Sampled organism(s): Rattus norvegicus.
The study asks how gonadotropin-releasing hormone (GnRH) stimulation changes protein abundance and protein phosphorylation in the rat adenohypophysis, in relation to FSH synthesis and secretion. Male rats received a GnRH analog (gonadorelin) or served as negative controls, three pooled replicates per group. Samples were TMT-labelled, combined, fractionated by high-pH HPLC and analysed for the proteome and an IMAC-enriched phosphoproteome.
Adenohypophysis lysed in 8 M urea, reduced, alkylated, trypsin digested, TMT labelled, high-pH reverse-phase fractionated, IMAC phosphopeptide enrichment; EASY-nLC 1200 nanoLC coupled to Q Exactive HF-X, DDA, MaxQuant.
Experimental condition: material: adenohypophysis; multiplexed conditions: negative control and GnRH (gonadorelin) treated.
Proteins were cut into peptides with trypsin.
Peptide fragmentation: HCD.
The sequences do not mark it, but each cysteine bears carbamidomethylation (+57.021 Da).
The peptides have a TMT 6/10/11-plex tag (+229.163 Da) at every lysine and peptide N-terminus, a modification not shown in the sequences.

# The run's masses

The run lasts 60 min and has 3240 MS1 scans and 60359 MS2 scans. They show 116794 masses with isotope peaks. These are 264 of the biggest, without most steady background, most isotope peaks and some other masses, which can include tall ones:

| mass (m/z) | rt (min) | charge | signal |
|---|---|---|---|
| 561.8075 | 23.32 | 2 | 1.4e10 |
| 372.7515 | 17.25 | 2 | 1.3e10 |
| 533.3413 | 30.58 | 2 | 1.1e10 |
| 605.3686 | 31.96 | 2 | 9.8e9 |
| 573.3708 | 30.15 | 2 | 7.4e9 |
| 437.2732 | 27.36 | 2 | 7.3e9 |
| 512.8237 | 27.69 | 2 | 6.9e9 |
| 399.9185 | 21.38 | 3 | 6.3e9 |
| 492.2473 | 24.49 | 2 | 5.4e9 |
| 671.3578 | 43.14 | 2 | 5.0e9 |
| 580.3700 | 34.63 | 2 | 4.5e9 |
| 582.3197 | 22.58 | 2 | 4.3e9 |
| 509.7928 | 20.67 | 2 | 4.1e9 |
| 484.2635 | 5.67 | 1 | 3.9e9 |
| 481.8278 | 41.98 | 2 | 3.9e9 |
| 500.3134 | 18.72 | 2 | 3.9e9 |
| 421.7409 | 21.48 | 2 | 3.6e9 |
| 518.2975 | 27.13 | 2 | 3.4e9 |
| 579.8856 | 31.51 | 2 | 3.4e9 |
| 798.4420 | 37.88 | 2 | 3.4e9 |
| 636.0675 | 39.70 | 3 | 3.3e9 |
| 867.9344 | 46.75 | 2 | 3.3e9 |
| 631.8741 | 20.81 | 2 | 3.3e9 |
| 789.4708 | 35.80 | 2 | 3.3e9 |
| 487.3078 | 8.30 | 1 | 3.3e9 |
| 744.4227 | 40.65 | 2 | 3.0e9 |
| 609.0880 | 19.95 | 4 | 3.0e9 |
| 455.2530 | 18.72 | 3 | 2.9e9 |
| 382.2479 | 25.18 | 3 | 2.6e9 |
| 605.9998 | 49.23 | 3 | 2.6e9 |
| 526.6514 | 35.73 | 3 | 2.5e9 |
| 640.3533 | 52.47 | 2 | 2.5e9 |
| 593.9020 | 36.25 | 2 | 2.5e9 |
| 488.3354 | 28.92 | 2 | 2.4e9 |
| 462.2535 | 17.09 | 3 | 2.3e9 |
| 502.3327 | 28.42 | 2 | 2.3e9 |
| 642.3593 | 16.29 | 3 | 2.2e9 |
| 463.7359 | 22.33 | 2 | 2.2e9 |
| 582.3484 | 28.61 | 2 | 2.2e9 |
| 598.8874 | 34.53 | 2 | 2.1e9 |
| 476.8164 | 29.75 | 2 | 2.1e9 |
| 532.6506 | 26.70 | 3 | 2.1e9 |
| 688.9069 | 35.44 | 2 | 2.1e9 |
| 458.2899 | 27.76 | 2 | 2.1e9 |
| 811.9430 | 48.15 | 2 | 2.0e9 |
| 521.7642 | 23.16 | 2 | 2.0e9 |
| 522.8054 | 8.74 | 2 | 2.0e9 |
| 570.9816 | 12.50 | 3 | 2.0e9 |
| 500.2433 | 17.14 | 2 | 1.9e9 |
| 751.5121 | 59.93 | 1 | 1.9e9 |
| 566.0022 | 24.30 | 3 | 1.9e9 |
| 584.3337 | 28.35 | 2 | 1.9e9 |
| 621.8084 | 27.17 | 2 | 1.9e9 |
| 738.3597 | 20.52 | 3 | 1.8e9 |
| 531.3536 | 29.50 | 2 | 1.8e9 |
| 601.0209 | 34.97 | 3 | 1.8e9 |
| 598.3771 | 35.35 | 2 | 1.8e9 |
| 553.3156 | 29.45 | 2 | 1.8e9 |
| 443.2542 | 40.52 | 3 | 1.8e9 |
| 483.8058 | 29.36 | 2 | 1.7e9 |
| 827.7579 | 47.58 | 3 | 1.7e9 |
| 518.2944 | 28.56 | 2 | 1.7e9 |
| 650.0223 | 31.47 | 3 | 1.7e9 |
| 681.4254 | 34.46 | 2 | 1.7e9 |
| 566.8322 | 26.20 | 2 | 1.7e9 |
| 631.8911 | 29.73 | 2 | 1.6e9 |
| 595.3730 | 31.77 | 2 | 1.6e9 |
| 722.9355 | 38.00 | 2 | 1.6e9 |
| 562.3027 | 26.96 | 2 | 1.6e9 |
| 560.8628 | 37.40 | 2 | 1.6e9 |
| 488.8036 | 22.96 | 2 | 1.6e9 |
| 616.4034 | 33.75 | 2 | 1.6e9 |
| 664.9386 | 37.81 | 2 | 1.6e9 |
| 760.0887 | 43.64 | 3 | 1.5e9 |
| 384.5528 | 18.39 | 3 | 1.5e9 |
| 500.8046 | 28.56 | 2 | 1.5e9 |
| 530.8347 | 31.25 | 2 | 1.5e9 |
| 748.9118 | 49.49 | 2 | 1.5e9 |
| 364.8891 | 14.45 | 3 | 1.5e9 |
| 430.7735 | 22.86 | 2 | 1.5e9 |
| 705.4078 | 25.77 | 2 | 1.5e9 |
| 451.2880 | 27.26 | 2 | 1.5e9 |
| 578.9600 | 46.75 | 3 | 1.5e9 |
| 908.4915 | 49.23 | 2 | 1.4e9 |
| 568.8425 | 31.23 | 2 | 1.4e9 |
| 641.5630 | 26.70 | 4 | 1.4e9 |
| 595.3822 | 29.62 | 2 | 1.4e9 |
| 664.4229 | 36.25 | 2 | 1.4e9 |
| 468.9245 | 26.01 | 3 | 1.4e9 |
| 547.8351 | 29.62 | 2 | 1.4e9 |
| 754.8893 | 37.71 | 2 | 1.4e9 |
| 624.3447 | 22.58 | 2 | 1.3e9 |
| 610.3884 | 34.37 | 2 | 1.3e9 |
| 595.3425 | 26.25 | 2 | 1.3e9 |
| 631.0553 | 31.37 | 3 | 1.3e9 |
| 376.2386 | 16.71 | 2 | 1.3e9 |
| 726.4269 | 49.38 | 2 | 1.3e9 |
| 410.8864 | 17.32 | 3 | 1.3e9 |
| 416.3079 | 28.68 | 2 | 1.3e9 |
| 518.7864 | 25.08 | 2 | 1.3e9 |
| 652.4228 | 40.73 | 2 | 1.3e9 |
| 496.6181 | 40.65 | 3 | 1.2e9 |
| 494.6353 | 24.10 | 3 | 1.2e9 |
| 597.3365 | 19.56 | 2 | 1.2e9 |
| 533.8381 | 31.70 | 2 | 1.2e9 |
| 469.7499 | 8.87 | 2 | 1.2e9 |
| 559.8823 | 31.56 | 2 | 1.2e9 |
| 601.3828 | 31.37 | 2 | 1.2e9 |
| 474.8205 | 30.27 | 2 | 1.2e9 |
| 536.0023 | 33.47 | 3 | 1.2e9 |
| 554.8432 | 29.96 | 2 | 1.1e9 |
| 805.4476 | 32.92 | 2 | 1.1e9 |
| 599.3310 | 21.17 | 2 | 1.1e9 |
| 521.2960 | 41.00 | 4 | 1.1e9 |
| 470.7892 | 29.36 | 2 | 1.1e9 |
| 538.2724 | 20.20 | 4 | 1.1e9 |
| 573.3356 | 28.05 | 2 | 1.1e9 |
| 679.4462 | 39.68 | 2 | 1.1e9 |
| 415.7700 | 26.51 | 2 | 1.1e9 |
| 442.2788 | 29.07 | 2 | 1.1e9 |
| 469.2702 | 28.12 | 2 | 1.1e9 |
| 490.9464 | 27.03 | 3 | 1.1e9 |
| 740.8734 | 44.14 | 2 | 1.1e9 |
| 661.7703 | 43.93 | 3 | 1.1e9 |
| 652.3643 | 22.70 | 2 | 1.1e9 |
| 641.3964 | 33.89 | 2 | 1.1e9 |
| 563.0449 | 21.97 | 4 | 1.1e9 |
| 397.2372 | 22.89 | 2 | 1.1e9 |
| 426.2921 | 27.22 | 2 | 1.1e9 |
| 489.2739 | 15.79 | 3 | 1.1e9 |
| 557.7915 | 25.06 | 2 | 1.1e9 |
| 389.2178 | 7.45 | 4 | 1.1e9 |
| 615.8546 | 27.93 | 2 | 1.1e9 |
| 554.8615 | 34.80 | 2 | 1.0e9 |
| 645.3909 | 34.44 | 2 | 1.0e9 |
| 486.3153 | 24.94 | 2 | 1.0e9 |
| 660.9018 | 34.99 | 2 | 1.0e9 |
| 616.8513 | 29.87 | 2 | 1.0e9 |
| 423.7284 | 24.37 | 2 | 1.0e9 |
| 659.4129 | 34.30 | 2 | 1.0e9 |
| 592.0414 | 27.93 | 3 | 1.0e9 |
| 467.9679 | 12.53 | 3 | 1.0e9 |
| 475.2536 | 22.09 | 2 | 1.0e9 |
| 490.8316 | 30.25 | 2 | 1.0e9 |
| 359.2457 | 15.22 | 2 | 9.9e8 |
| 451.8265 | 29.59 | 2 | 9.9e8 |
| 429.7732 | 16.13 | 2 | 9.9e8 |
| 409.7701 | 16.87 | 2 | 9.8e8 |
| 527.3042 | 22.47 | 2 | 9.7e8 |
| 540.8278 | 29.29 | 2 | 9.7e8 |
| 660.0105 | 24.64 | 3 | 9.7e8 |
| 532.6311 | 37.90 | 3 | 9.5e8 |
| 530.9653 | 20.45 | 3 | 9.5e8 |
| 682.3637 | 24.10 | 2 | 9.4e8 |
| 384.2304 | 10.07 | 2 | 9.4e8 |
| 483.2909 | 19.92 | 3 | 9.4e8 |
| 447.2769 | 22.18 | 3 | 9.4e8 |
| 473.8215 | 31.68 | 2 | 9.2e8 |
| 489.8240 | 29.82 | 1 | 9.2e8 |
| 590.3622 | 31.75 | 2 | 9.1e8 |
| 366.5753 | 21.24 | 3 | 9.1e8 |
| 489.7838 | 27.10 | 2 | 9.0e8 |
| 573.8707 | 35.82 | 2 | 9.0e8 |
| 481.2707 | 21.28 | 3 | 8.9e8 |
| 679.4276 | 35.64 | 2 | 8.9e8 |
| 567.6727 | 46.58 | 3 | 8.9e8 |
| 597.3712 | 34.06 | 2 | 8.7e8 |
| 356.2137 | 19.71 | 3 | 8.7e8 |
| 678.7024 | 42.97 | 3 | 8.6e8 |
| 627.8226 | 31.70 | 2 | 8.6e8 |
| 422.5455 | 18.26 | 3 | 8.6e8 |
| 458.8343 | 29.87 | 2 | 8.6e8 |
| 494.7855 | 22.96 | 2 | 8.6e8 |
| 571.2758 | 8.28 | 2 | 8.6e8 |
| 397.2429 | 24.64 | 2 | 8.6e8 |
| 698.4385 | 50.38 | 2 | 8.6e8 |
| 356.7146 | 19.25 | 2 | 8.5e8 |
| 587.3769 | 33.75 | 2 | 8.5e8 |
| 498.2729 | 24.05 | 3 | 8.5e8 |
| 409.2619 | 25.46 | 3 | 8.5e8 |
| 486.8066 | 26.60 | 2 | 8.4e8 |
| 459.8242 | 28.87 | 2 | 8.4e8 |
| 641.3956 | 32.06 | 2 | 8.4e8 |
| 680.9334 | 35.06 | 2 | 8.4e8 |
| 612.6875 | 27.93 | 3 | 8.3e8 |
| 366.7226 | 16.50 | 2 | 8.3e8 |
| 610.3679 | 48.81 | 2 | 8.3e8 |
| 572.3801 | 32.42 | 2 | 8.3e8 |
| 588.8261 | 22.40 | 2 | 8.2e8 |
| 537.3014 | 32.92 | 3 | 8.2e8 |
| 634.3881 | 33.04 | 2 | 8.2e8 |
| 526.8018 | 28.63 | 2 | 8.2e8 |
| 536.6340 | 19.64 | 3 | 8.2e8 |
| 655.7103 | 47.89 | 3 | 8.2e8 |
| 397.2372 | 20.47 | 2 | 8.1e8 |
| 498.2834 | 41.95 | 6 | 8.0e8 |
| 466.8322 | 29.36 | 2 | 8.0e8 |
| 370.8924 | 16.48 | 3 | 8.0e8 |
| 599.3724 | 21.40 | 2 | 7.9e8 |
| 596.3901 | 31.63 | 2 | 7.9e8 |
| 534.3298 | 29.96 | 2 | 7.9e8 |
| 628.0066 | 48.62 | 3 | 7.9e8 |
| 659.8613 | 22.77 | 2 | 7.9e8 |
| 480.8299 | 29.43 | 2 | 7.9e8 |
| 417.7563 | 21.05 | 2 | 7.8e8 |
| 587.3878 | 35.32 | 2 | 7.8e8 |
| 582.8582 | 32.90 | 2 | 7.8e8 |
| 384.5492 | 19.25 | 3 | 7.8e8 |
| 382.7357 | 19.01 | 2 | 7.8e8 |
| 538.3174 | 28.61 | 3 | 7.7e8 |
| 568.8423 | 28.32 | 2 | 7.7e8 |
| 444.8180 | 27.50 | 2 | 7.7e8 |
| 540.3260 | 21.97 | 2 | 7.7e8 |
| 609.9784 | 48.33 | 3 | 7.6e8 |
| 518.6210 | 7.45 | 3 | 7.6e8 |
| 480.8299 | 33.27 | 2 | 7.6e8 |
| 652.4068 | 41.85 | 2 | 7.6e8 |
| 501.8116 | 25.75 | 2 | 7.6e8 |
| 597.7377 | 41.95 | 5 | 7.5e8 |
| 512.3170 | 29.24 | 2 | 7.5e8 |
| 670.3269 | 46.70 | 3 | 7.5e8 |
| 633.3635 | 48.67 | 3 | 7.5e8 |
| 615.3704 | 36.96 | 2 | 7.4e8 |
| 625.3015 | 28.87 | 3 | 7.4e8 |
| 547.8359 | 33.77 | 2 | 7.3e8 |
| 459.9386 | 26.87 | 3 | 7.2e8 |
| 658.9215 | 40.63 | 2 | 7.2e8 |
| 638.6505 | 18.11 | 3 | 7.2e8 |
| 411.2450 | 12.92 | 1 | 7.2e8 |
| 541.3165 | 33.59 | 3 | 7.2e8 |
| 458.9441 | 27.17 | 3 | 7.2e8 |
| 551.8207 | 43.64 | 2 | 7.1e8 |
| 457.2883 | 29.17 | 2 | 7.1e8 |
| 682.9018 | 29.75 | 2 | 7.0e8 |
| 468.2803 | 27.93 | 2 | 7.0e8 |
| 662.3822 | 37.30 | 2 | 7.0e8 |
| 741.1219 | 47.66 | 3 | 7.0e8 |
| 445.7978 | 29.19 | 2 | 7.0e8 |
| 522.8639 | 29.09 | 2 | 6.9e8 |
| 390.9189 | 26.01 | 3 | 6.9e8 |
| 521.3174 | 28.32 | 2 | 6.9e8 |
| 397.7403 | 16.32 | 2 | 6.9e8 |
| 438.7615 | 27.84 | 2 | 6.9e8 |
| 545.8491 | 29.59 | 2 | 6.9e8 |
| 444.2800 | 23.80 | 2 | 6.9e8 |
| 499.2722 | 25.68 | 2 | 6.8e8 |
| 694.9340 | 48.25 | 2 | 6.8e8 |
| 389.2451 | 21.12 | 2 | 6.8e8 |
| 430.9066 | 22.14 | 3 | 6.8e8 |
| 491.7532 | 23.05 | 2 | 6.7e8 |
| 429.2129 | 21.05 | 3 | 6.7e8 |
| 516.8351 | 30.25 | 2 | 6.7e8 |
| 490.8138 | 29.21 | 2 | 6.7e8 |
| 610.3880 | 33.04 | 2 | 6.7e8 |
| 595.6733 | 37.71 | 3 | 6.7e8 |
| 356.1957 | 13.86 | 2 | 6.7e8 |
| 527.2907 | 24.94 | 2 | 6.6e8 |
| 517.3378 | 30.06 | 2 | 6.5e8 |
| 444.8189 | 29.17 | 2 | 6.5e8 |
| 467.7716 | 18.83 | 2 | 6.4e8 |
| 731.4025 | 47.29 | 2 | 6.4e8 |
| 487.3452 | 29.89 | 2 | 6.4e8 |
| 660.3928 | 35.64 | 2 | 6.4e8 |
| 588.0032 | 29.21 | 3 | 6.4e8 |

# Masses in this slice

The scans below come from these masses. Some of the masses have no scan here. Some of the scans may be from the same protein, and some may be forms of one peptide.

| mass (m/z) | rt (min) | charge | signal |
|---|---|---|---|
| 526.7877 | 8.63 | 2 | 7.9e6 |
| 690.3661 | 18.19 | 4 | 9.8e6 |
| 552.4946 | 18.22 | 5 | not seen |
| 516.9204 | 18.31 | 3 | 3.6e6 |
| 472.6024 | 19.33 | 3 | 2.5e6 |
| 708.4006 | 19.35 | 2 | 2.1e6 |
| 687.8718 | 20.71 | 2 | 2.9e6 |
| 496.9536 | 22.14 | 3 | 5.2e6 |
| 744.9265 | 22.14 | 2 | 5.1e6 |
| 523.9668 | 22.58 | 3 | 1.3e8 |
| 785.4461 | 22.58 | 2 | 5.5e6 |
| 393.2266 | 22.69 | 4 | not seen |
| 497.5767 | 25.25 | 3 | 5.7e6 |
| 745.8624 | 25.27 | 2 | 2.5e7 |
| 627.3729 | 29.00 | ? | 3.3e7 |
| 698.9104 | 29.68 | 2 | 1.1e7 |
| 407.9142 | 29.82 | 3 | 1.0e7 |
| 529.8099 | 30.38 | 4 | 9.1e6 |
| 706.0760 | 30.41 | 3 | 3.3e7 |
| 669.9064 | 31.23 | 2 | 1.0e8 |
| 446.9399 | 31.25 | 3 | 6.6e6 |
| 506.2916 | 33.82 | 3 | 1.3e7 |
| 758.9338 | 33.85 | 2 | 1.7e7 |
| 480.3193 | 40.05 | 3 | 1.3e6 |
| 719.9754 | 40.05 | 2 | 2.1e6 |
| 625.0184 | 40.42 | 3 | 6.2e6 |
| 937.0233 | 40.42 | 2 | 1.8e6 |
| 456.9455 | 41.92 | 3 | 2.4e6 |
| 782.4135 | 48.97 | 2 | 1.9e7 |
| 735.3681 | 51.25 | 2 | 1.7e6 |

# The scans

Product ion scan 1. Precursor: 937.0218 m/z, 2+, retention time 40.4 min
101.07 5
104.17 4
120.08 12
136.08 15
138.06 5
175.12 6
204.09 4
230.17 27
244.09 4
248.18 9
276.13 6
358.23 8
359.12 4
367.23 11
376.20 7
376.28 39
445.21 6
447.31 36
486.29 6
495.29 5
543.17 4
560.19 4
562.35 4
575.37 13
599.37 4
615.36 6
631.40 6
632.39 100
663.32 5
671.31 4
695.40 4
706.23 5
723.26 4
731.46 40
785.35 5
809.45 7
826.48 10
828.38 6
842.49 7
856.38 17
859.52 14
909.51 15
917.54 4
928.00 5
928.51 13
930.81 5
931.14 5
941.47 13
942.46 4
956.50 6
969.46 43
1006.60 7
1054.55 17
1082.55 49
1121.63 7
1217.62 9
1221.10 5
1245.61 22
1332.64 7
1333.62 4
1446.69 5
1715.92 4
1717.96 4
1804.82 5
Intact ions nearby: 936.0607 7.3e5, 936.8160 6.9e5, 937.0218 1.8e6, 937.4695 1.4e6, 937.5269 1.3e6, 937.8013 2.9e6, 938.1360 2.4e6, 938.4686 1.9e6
Top hit: QQIQNDLNQWK
Confidence in the match: highly likely
Competing matches: none
Source protein: Desmoplakin (Dsp, F1LMV6)
Peak labels:
376.28  y1
562.35  y2
917.54  y5
358.23  b1
486.29  b2
599.37  b3
956.50  b6
928.51  prec-NH3++
101.07  immonium Q
230.17  tag ion

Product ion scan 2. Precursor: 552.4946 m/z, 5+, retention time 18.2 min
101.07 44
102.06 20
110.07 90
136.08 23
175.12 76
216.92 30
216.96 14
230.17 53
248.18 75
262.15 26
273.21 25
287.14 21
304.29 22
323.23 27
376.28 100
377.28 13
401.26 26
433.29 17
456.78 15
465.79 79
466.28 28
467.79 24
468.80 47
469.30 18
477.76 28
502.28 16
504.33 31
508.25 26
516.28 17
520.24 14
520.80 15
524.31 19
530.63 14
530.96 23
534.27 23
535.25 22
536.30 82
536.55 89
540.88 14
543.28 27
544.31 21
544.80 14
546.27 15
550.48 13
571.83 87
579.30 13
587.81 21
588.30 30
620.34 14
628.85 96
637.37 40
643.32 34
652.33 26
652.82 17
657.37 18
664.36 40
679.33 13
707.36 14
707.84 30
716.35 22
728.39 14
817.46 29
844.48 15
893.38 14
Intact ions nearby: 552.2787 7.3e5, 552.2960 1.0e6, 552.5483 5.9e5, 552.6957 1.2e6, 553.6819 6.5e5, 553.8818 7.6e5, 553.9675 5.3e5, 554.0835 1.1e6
Top hit: VKDEPDNAQEYGHGQQQK
Confidence in the match: almost certain
Competing matches: none
Source protein: Zinc finger MYM-type containing 4 (Zmym4, A0A8I5YBQ0)
Peak labels:
376.28  y1
504.33  y2
817.46  y5
477.76  y6++
587.81  y8++
652.33  y9++
716.35  y10++
401.26  b3++
465.79  b4++
571.83  b6++
628.85  b7++
664.36  b8++
728.39  b9++
579.30  y8-NH3++
643.32  y9-H2O++
707.36  y10-H2O++
707.84  y10-NH3++
456.78  b4-H2O++
620.34  b7-NH3++
101.07  immonium Q
102.06  immonium E
110.07  immonium H
136.08  immonium Y
230.17  tag ion

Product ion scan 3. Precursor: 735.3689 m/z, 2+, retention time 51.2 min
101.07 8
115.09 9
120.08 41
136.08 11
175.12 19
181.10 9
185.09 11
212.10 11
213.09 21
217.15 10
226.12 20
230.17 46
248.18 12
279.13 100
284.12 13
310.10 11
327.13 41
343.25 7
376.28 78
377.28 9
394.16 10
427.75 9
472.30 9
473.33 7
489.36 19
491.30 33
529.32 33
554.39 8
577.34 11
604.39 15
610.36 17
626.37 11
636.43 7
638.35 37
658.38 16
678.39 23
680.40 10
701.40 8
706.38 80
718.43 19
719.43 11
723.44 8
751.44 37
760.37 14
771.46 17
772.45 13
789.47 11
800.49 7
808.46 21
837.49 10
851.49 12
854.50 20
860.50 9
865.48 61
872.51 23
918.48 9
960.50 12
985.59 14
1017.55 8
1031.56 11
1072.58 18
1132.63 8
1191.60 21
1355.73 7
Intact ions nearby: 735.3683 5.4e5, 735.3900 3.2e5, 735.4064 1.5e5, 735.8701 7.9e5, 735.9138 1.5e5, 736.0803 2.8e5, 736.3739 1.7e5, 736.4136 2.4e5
Top hit: FNFLNPNDPY
Confidence in the match: almost certain
Competing matches: none
Source protein: Splicing factor 3A subunit 1 (Sf3a1, D3ZQM0)
Peak labels:
279.13  y2
394.16  y3
638.35  b3
751.44  b4
865.48  b5
1191.60  b8
610.36  a3
723.44  a4
327.13  int PND
120.08  immonium F
136.08  immonium Y
230.17  tag ion

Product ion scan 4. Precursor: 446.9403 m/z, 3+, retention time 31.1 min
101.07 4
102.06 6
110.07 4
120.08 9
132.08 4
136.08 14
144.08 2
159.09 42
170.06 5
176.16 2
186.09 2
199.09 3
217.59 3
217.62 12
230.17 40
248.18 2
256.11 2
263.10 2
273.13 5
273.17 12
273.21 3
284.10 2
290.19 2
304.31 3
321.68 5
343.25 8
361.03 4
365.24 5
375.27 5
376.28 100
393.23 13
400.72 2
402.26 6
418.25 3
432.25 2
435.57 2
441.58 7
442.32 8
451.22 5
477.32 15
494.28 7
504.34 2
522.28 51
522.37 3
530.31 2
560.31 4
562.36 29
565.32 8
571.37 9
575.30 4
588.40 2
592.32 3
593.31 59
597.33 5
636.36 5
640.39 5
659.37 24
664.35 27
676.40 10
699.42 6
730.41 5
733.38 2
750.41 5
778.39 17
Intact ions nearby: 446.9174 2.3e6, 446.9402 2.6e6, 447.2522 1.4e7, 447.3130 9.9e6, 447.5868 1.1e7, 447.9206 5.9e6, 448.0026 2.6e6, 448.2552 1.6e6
Top hit: LVEQYTK
Confidence in the match: almost certain
Competing matches: none
Source protein: Splicing factor 3A subunit 1 (Sf3a1, D3ZQM0)
Peak labels:
376.28  y1
477.32  y2
640.39  y3
343.25  b1
442.32  b2
571.37  b3
699.42  b4
101.07  immonium Q
102.06  immonium E
136.08  immonium Y
230.17  tag ion
Probably mixed in: YEAANWK, charge 3, m/z 447.25; its peaks: b2 522.28, y2 562.36, b3 593.31, b4 664.35, y3 676.40, b5 778.39

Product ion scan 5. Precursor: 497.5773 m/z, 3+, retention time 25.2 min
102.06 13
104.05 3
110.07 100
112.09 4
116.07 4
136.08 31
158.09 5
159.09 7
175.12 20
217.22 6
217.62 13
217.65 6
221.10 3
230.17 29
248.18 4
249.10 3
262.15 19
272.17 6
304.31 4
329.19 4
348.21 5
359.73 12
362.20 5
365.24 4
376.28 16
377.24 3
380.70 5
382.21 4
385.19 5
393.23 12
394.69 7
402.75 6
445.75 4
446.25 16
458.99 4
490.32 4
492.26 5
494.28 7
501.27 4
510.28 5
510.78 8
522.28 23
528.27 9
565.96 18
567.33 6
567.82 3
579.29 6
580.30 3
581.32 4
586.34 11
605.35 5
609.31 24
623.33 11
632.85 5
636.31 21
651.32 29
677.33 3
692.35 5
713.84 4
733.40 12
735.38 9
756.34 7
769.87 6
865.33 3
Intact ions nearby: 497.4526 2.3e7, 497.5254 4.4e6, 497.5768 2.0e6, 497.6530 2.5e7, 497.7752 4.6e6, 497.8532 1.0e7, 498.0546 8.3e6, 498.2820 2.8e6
Top hit: TDYM[Oxidation]VGSYGPR
Confidence in the match: almost certain
Competing matches: none
Source protein: Rho GDP-dissociation inhibitor 1 (Arhgdia, Q5XI73)
Peak labels:
175.12  y1
272.17  y2
329.19  y3
492.26  y4
579.29  y5
636.31  y6
735.38  y7
446.25  b2
609.31  b3
756.34  b4
158.09  y1-NH3
581.32  a3
104.05  immonium M
112.09  immonium R-NH3
136.08  immonium Y
230.17  tag ion

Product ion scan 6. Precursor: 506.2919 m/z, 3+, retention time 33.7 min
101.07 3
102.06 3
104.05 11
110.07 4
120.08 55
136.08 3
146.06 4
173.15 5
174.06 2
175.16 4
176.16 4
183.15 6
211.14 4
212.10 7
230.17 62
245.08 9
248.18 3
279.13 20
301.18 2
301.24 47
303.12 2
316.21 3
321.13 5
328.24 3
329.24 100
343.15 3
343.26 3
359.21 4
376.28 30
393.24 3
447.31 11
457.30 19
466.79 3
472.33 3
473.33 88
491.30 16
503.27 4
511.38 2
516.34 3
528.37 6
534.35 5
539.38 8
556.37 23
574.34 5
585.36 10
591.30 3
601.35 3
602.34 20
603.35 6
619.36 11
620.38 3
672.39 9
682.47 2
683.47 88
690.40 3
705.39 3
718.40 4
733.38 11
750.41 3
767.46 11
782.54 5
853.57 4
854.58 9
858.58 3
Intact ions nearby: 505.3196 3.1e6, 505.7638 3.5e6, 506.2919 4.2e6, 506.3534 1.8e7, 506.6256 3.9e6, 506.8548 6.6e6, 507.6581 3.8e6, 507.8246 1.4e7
Top hit: VQVPNMQDK
Confidence in the match: almost certain
Competing matches: none
Source protein: Splicing factor 3A subunit 1 (Sf3a1, D3ZQM0)
Peak labels:
376.28  y1
491.30  y2
619.36  y3
750.41  y4
329.24  b1
457.30  b2
556.37  b3
767.46  b5
601.35  y3-H2O
602.34  y3-NH3
301.18  y3-H2O++
733.38  y4-NH3
301.24  a1
528.37  a3
343.15  int PNM
101.07  immonium Q
104.05  immonium M
230.17  tag ion

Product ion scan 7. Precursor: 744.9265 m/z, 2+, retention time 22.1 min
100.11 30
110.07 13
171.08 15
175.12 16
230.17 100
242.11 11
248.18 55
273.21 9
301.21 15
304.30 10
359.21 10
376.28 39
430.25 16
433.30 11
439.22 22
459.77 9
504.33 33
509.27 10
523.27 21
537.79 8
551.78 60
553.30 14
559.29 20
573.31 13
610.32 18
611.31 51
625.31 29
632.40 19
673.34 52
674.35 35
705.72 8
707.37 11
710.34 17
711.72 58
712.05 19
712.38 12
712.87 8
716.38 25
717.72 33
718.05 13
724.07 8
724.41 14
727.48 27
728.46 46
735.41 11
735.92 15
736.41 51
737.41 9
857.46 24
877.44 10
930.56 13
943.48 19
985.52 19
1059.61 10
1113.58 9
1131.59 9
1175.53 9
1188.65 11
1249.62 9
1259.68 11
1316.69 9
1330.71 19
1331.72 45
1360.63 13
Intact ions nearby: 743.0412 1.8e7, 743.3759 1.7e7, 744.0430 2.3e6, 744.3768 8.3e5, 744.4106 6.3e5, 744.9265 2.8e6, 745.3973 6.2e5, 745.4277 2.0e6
Top hit: AEENALQQK
Confidence in the match: almost certain
Competing matches: none
Source protein: Desmoplakin (Dsp, F1LMV6)
Peak labels:
376.28  y1
504.33  y2
632.40  y3
930.56  y6
1059.61  y7
1188.65  y8
301.21  b1
430.25  b2
559.29  b3
673.34  b4
857.46  b6
985.52  b7
1113.58  b8
728.46  y4-NH3
273.21  a1
735.92  prec-H2O++
736.41  prec-NH3++
230.17  tag ion

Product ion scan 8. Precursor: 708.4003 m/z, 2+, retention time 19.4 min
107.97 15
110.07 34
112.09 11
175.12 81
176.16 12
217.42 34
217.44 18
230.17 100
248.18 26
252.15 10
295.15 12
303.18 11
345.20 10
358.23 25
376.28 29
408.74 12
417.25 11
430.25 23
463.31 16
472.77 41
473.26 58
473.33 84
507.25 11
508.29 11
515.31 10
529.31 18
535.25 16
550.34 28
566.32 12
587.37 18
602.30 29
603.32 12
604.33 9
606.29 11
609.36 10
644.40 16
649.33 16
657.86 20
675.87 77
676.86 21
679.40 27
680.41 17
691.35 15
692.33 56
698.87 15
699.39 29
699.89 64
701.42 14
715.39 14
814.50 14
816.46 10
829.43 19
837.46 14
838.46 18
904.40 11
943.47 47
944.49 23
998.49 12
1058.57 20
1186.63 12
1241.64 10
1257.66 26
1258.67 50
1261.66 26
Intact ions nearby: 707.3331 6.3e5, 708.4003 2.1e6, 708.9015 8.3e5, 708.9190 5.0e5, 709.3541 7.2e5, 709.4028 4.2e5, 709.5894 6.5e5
Top hit: QN[Deamidated]EINNPK
Confidence in the match: almost certain
Competing matches: none
Source protein: Splicing factor 3A subunit 1 (Sf3a1, D3ZQM0)
Peak labels:
376.28  y1
473.33  y2
587.37  y3
701.42  y4
814.50  y5
1058.57  y7
358.23  b1
473.26  b2
602.30  b3
715.39  b4
829.43  b5
943.47  b6
699.39  prec-H2O++
699.89  prec-NH3++
230.17  tag ion

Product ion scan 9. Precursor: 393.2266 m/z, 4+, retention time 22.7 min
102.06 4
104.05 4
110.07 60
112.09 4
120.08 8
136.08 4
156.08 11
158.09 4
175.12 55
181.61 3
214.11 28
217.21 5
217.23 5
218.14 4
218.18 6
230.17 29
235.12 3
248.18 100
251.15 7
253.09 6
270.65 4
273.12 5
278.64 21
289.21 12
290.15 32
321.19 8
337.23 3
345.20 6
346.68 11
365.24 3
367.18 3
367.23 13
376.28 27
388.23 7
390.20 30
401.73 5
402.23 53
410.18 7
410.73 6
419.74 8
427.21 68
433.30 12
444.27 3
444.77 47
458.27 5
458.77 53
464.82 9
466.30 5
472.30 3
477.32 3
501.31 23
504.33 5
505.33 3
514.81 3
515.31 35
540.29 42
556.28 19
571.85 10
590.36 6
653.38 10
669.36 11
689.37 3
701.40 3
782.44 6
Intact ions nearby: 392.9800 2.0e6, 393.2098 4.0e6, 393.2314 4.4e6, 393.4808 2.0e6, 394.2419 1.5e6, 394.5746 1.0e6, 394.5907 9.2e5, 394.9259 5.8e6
Top hit: IHEATGMPAGK
Confidence in the match: highly likely
Competing matches: none
Source protein: Splicing factor 3A subunit 1 (Sf3a1, D3ZQM0)
Peak labels:
376.28  y1
433.30  y2
504.33  y3
419.74  b6++
410.73  b6-H2O++
102.06  immonium E
104.05  immonium M
110.07  immonium H
230.17  tag ion

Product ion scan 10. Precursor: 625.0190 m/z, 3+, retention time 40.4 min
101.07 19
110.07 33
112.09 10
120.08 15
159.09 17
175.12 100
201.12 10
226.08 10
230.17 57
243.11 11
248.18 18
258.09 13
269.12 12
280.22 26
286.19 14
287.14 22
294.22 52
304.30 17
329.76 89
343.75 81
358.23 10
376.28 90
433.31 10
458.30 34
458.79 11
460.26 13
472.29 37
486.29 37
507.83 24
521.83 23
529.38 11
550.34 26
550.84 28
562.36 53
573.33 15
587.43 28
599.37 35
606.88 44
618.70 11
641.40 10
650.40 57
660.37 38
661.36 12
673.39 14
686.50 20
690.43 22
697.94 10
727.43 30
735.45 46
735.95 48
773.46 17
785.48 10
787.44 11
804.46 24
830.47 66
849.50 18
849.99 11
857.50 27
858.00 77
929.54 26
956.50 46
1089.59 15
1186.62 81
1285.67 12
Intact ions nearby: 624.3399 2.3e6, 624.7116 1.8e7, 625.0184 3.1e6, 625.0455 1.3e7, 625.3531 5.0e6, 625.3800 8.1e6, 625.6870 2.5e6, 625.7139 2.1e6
The same neutral mass as scan 1, in a different charge state and at about the same time. Shared peaks include that scan's b1, b2, b3, b6, y1 and y2.
Top hit: QQIQNDLNQWK
Confidence in the match: almost certain
Competing matches: none
Source protein: Desmoplakin (Dsp, F1LMV6)
Peak labels:
376.28  y1
562.36  y2
804.46  y4
358.23  b1
486.29  b2
599.37  b3
727.43  b4
956.50  b6
673.39  y3-NH3
787.44  y4-NH3
458.30  a2
101.07  immonium Q
159.09  immonium W
230.17  tag ion
Probably mixed in: KVPCVGLSIGVER, charge 3, m/z 624.71; its peaks: y1 175.12, y4 460.26, y5 573.33, y6 660.37, b2 686.50, y7 773.46, y8 830.47, y9 929.54, y11 1186.62

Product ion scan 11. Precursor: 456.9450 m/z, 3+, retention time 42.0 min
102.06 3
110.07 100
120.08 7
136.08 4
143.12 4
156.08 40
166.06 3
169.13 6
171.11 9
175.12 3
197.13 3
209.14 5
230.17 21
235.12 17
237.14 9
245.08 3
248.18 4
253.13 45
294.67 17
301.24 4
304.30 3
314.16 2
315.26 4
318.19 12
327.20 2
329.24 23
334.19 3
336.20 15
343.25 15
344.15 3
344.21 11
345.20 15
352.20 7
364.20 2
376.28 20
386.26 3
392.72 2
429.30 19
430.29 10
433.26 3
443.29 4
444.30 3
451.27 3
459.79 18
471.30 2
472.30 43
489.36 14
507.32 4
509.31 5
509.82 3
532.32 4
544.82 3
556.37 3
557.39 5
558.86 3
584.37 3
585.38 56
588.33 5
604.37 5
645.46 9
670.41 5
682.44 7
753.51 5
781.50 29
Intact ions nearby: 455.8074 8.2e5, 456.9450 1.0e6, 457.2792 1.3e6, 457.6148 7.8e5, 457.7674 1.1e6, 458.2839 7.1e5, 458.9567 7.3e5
Top hit: IEIPVHVVPH
Confidence in the match: almost certain
Competing matches: none
Source protein: Lys-63-specific deubiquitinase BRCC36 (Brcc3, B2RYM5)
Peak labels:
156.08  y1
253.13  y2
352.20  y3
451.27  y4
588.33  y5
294.67  y5++
392.72  y7++
343.25  b1
472.30  b2
585.38  b3
682.44  b4
781.50  b5
459.79  b6++
558.86  b8++
235.12  y2-H2O
334.19  y3-H2O
433.26  y4-H2O
315.26  a1
444.30  a2
557.39  a3
753.51  a5
169.13  int PV-CO
197.13  int PV
209.14  int VH-CO
237.14  int VH
336.20  int VHV
532.32  int PVHVV
102.06  immonium E
110.07  immonium H
230.17  tag ion

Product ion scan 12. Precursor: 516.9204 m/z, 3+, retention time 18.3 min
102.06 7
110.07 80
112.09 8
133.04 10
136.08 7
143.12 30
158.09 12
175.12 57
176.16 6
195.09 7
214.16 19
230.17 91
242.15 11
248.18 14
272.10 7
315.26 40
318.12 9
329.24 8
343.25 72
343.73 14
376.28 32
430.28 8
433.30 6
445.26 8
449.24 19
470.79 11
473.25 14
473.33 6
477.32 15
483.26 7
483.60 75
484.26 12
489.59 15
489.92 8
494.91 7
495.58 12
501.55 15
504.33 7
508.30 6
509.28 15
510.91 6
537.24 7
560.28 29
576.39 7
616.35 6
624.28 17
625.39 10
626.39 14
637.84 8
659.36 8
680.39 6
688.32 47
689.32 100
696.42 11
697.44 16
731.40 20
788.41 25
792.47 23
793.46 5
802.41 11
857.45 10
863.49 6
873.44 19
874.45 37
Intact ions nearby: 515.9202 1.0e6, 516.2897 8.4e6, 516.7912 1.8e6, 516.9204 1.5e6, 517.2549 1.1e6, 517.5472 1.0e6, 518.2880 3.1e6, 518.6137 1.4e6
Top hit: VTWDGHSGSM[Oxidation]AR
Confidence in the match: almost certain
Competing matches: none
Source protein: Splicing factor 3A subunit 1 (Sf3a1, D3ZQM0)
Peak labels:
175.12  y1
537.24  y5
624.28  y6
329.24  b1
430.28  b2
731.40  b4
788.41  b5
158.09  y1-NH3
473.25  y5-CH4SO
560.28  y6-CH4SO
510.91  prec-H2O+++
110.07  immonium H
112.09  immonium R-NH3
230.17  tag ion

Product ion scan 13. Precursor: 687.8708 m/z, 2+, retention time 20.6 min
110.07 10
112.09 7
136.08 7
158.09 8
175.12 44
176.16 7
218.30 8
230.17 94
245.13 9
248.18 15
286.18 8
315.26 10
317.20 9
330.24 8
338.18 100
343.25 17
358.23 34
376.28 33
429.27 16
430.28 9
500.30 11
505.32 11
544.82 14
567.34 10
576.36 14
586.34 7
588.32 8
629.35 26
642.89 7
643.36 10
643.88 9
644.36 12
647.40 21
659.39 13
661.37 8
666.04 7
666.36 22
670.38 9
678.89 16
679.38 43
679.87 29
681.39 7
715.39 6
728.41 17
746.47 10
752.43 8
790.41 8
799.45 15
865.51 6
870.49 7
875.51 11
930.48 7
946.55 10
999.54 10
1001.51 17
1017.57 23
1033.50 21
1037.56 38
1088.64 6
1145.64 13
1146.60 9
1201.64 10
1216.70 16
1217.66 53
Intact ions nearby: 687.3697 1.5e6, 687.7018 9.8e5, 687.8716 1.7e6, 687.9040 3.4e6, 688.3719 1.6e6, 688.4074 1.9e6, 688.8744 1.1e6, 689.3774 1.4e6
Top hit: SIHNAIGDYR
Confidence in the match: almost certain
Competing matches: none
Source protein: Desmoplakin (Dsp, F1LMV6)
Peak labels:
175.12  y1
338.18  y2
317.20  b1
430.28  b2
567.34  b3
681.39  b4
752.43  b5
865.51  b6
1037.56  b8
158.09  y1-NH3
110.07  immonium H
112.09  immonium R-NH3
136.08  immonium Y
230.17  tag ion

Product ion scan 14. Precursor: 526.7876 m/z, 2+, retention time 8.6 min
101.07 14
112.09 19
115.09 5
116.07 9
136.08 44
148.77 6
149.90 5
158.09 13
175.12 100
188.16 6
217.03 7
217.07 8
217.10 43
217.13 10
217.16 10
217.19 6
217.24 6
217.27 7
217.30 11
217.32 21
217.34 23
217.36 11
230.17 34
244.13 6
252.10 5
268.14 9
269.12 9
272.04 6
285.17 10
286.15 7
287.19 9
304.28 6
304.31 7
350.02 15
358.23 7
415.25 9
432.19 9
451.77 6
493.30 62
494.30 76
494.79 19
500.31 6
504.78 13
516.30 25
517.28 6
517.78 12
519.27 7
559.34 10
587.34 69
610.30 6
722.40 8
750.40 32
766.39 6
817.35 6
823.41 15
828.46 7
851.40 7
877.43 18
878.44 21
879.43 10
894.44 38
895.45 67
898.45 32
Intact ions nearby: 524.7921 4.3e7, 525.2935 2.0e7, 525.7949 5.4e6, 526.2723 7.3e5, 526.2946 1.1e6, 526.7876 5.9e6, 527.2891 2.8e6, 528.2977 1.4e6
Top hit: GQTAYQR
Confidence in the match: almost certain
Competing matches: none
Source protein: Zinc finger MYM-type containing 4 (Zmym4, A0A8I5YBQ0)
Peak labels:
175.12  y1
766.39  y6
287.19  b1
415.25  b2
516.30  b3
587.34  b4
750.40  b5
878.44  b6
158.09  y1-NH3
285.17  y2-H2O
286.15  y2-NH3
519.27  y4-H2O
559.34  a4
517.78  prec-H2O++
101.07  immonium Q
112.09  immonium R-NH3
136.08  immonium Y
230.17  tag ion

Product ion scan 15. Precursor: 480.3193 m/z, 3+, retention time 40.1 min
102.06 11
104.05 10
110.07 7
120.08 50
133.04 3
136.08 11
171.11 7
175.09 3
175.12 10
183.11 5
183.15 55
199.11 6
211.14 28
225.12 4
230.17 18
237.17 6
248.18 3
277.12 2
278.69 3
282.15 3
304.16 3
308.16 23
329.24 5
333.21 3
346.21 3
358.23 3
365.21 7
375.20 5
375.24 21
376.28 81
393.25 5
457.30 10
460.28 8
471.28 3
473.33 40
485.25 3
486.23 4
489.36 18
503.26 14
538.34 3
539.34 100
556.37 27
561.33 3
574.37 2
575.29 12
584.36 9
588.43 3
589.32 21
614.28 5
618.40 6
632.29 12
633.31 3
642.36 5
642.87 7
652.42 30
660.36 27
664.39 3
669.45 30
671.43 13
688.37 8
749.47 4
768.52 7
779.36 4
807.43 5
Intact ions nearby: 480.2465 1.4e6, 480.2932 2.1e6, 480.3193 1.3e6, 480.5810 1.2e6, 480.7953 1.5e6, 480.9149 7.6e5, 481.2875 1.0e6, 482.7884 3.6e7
Top hit: QVVIVPTPK
Confidence in the match: almost certain
Competing matches: none
Source protein: Deoxynucleotidyltransferase, terminal, interacting protein 2 (Dnttip2, D3ZHM7)
Peak labels:
376.28  y1
473.33  y2
237.17  y2++
574.37  y3
671.43  y4
358.23  b1
457.30  b2
556.37  b3
669.45  b4
768.52  b5
278.69  y3-H2O++
539.34  b3-NH3
652.42  b4-NH3
171.11  int PT-CO
199.11  int PT
230.17  tag ion
Probably mixed in: VMEAFEQAER, charge 3, m/z 480.25; its peaks: y1 175.12, y2 304.16, y3 375.20, b2 460.28, y4 503.26, b3 589.32, b4 660.36, b5 807.43

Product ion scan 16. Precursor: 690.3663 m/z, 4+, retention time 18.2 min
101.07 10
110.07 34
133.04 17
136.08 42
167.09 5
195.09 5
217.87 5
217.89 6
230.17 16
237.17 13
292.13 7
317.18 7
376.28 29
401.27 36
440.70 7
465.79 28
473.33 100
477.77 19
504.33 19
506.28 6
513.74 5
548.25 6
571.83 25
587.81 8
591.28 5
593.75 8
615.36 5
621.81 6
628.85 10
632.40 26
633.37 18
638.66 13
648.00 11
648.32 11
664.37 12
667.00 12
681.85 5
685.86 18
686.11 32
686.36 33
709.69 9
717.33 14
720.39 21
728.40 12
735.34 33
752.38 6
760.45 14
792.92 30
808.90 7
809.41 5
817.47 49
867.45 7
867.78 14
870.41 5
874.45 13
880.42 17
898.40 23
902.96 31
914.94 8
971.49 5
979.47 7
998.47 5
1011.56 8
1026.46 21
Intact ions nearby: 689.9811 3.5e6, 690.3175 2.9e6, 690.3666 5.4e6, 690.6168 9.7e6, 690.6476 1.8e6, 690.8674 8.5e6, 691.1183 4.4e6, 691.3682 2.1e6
The same neutral mass as scan 2, at another charge and at about the same time. Shared peaks include scan 2's b7++, b8++, b9++, y1, y2, y5, y6++ and y8++.
Top hit: VKDEPDNAQEYGHGQQQK
Confidence in the match: almost certain
Competing matches: none
Source protein: Zinc finger MYM-type containing 4 (Zmym4, A0A8I5YBQ0)
Peak labels:
376.28  y1
504.33  y2
632.40  y3
760.45  y4
817.47  y5
477.77  y6++
1011.56  y7
506.28  y7++
587.81  y8++
808.90  y12++
914.94  y14++
979.47  y15++
401.27  b3++
465.79  b4++
571.83  b6++
628.85  b7++
664.37  b8++
728.40  b9++
792.92  b10++
874.45  b11++
902.96  b12++
971.49  b13++
648.00  b13+++
667.00  b14+++
709.69  b15+++
752.38  b16+++
615.36  y3-NH3
685.86  prec-H2O++++
686.11  prec-NH3++++
167.09  int GH-CO
195.09  int GH
101.07  immonium Q
110.07  immonium H
136.08  immonium Y
230.17  tag ion
686.36  prec-NH3++++ isotope

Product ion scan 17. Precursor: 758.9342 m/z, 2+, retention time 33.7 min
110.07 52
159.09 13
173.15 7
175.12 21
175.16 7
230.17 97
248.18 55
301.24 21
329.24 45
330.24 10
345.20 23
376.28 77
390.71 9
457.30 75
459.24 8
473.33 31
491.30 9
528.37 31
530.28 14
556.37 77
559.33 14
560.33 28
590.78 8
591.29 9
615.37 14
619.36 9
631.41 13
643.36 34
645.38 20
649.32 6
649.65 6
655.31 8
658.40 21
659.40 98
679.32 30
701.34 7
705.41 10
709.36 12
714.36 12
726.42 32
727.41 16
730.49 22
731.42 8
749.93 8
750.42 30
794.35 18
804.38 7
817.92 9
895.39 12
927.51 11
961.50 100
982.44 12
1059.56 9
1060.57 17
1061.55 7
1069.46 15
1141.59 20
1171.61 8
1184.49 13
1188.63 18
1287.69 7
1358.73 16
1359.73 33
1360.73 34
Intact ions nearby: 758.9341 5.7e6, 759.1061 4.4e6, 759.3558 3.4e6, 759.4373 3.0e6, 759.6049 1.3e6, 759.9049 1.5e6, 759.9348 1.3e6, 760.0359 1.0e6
The same neutral mass as scan 6, at another charge and at about the same time. Shared peaks include scan 6's b1, b2, b3, y1, y2 and y3.
Top hit: VQVPNMQDK
Confidence in the match: almost certain
Competing matches: none
Source protein: Splicing factor 3A subunit 1 (Sf3a1, D3ZQM0)
Peak labels:
376.28  y1
491.30  y2
619.36  y3
961.50  y6
1060.57  y7
1188.63  y8
329.24  b1
457.30  b2
556.37  b3
1141.59  b8
1171.61  y8-NH3
301.24  a1
528.37  a3
749.93  prec-H2O++
230.17  tag ion

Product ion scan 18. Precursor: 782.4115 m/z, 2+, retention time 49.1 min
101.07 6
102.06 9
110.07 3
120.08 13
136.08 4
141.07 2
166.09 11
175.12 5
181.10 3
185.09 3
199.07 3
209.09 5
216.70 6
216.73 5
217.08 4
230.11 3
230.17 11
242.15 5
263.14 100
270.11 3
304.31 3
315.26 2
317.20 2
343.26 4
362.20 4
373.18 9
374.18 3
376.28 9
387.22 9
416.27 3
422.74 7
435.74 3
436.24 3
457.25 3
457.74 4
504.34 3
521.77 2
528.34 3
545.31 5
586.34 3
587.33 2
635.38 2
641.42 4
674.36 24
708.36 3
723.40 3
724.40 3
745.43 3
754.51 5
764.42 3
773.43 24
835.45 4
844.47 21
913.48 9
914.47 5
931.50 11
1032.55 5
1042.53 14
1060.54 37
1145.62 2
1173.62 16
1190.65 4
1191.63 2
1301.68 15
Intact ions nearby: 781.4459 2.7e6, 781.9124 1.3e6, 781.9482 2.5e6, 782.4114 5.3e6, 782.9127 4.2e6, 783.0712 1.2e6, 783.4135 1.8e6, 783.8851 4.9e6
Top hit: SVEEVASEIQPF
Confidence in the match: almost certain
Competing matches: none
Source protein: Desmoplakin (Dsp, F1LMV6)
Peak labels:
166.09  y1
263.14  y2
317.20  b1
416.27  b2
545.31  b3
674.36  b4
773.43  b5
844.47  b6
931.50  b7
1060.54  b8
1173.62  b9
1301.68  b10
373.18  y3-H2O
913.48  b7-H2O
1042.53  b8-H2O
745.43  a5
1032.55  a8
1145.62  a9
199.07  int SE-H2O
217.08  int SE
242.15  int IQ
101.07  immonium Q
102.06  immonium E
120.08  immonium F
230.17  tag ion

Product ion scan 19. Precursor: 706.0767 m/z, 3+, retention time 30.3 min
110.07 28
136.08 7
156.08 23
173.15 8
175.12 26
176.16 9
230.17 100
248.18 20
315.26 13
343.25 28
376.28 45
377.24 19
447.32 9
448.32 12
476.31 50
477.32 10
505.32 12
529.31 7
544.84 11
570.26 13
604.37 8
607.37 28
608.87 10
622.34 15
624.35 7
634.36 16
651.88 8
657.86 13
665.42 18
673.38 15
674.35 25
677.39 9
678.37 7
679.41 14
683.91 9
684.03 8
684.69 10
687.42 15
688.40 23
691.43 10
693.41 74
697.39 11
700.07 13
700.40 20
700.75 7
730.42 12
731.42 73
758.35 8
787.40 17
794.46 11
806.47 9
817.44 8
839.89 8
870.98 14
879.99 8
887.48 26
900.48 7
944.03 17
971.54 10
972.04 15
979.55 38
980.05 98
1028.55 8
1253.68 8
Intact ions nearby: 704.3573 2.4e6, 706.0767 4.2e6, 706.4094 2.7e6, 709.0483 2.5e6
Top hit: IGEEEIQKPEEK
Confidence in the match: almost certain
Competing matches: none
Source protein: Splicing factor 3A subunit 1 (Sf3a1, D3ZQM0)
Peak labels:
376.28  y1
505.32  y2
634.36  y3
731.42  y4
544.84  y5++
608.87  y6++
665.42  y7++
794.46  y9++
887.48  y11++
343.25  b1
529.31  b3
787.40  b5
900.48  b6
1028.55  b7
693.41  b8++
806.47  b10++
870.98  b11++
315.26  a1
700.07  prec-H2O+++
700.40  prec-NH3+++
230.17  tag ion

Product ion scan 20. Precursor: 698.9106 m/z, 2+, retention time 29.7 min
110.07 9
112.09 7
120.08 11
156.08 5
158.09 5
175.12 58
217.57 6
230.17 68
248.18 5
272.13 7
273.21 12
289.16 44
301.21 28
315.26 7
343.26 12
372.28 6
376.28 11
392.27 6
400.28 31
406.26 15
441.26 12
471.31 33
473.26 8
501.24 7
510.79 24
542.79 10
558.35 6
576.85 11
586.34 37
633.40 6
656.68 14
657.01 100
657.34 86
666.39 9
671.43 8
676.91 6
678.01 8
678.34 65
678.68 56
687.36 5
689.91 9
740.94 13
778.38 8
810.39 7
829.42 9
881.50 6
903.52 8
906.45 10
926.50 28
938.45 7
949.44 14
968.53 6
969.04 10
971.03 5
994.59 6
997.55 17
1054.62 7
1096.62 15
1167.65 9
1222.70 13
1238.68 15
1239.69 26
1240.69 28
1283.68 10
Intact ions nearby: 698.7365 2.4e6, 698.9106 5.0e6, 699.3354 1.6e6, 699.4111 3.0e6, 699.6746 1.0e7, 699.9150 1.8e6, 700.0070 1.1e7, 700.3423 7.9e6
Top hit: AVAPQQGLLDR
Confidence in the match: almost certain
Competing matches: none
Source protein: Zinc finger MYM-type containing 4 (Zmym4, A0A8I5YBQ0)
Peak labels:
175.12  y1
926.50  y8
997.55  y9
1096.62  y10
301.21  b1
400.28  b2
471.31  b3
881.50  b7
994.59  b8
1222.70  b10
158.09  y1-NH3
272.13  y2-H2O
273.21  a1
372.28  a2
689.91  prec-H2O++
112.09  immonium R-NH3
230.17  tag ion

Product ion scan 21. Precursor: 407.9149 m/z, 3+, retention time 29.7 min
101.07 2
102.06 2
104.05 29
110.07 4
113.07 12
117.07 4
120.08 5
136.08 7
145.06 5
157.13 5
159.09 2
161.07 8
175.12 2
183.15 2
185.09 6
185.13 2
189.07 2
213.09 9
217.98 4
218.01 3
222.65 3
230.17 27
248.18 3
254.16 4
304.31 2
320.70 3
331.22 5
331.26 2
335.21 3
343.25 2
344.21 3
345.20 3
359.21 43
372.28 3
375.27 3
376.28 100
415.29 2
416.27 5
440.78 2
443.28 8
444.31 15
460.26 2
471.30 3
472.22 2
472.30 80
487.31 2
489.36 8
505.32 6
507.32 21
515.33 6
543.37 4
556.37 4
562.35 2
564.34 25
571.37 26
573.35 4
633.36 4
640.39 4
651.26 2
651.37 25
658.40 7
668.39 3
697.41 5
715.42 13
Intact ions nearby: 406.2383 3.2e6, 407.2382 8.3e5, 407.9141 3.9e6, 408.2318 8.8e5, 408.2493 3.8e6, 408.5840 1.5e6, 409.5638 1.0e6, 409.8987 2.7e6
Top hit: EIVSGMK
Confidence in the match: almost certain
Competing matches: none
Source protein: Rho GDP-dissociation inhibitor 1 (Arhgdia, Q5XI73)
Peak labels:
376.28  y1
507.32  y2
254.16  y2++
564.34  y3
651.37  y4
359.21  b1
472.30  b2
571.37  b3
658.40  b4
715.42  b5
633.36  y4-H2O
640.39  b4-H2O
697.41  b5-H2O
331.22  a1
444.31  a2
543.37  a3
117.07  int SG-CO
145.06  int SG
161.07  int GM-CO
189.07  int GM
102.06  immonium E
104.05  immonium M
230.17  tag ion

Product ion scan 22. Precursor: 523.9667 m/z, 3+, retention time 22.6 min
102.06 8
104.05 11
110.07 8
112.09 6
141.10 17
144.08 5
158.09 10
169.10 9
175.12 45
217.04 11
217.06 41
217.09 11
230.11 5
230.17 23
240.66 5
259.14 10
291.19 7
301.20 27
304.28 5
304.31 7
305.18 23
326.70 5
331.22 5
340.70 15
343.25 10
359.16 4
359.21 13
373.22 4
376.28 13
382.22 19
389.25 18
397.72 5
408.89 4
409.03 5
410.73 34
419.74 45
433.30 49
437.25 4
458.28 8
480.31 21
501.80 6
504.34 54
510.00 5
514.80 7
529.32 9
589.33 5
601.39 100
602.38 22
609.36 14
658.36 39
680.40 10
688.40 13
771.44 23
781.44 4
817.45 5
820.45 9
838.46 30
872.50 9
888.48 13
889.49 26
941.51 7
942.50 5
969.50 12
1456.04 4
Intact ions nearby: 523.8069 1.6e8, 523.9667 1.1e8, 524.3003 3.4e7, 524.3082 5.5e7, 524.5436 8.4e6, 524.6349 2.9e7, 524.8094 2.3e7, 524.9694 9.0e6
The same neutral mass as scan 9, at another charge and at about the same time. Recurring here: that scan's b6++, y1, y2 and y3.
Top hit: IHEATGMPAGK
Confidence in the match: almost certain
Competing matches: none
Source protein: Splicing factor 3A subunit 1 (Sf3a1, D3ZQM0)
Peak labels:
376.28  y1
433.30  y2
504.34  y3
601.39  y4
301.20  y4++
343.25  b1
480.31  b2
240.66  b2++
609.36  b3
305.18  b3++
680.40  b4
340.70  b4++
781.44  b5
838.46  b6
419.74  b6++
969.50  b7
382.22  b5-H2O++
820.45  b6-H2O
410.73  b6-H2O++
941.51  a7
141.10  int PA-CO
169.10  int PA
230.11  int ATG
102.06  immonium E
104.05  immonium M
110.07  immonium H
230.17  tag ion

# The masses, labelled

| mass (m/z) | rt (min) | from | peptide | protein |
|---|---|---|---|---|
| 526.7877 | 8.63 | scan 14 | GQTAYQR | Zmym4 |
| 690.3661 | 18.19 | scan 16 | VKDEPDNAQEYGHGQQQK | Zmym4 |
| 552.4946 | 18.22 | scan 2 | VKDEPDNAQEYGHGQQQK | Zmym4 |
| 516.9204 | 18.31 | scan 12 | VTWDGHSGSM[Oxidation]AR | Sf3a1 |
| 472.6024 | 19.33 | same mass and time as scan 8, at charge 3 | QN[Deamidated]EINNPK | Sf3a1 |
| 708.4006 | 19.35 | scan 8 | QN[Deamidated]EINNPK | Sf3a1 |
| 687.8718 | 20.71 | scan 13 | SIHNAIGDYR | Dsp |
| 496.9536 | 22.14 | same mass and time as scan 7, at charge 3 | AEENALQQK | Dsp |
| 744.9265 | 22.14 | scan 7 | AEENALQQK | Dsp |
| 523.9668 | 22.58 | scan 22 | IHEATGMPAGK | Sf3a1 |
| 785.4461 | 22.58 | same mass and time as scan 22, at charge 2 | IHEATGMPAGK | Sf3a1 |
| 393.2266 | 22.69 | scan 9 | IHEATGMPAGK | Sf3a1 |
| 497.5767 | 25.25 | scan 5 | TDYM[Oxidation]VGSYGPR | Arhgdia |
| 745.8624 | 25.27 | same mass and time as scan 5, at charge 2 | TDYM[Oxidation]VGSYGPR | Arhgdia |
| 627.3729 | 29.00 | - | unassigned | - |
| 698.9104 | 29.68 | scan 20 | AVAPQQGLLDR | Zmym4 |
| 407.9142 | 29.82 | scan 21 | EIVSGMK | Arhgdia |
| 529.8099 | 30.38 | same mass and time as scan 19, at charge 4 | IGEEEIQKPEEK | Sf3a1 |
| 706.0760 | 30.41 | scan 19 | IGEEEIQKPEEK | Sf3a1 |
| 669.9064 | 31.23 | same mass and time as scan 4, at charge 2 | LVEQYTK | Sf3a1 |
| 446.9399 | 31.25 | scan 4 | LVEQYTK | Sf3a1 |
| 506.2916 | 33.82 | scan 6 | VQVPNMQDK | Sf3a1 |
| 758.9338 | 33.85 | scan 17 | VQVPNMQDK | Sf3a1 |
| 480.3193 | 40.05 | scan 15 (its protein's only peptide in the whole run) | QVVIVPTPK | Dnttip2 (rests on one peptide) |
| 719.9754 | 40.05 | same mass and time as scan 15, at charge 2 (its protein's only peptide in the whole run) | QVVIVPTPK | Dnttip2 (rests on one peptide) |
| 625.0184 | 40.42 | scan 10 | QQIQNDLNQWK | Dsp |
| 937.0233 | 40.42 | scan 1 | QQIQNDLNQWK | Dsp |
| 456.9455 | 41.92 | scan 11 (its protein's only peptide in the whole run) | IEIPVHVVPH | Brcc3 (rests on one peptide) |
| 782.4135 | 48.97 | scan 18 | SVEEVASEIQPF | Dsp |
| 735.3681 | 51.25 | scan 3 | FNFLNPNDPY | Sf3a1 |

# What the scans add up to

- Scans 1, 7, 10, 13 and 18: 4 peptides of Desmoplakin (Dsp, F1LMV6). These scans cover residues 230-239, 1277-1285, 1865-1875 and 2007-2018 of its 2877 residues.
- Scans 2, 14, 16 and 20: 3 peptides of Zinc finger MYM-type containing 4 (Zmym4, A0A8I5YBQ0). These scans cover residues 266-294 and 356-362 of its 1556 residues.
- Scans 3, 4, 6, 8, 9, 12, 17, 19 and 22: 7 peptides of Splicing factor 3A subunit 1 (Sf3a1, D3ZQM0). These scans cover residues 73-90, 211-217, 486-509, 707-715 and 742-752 of its 791 residues.
- Scans 5 and 21: 2 peptides of Rho GDP-dissociation inhibitor 1 (Arhgdia, Q5XI73). These scans cover residues 121-127 and 142-152 of its 204 residues.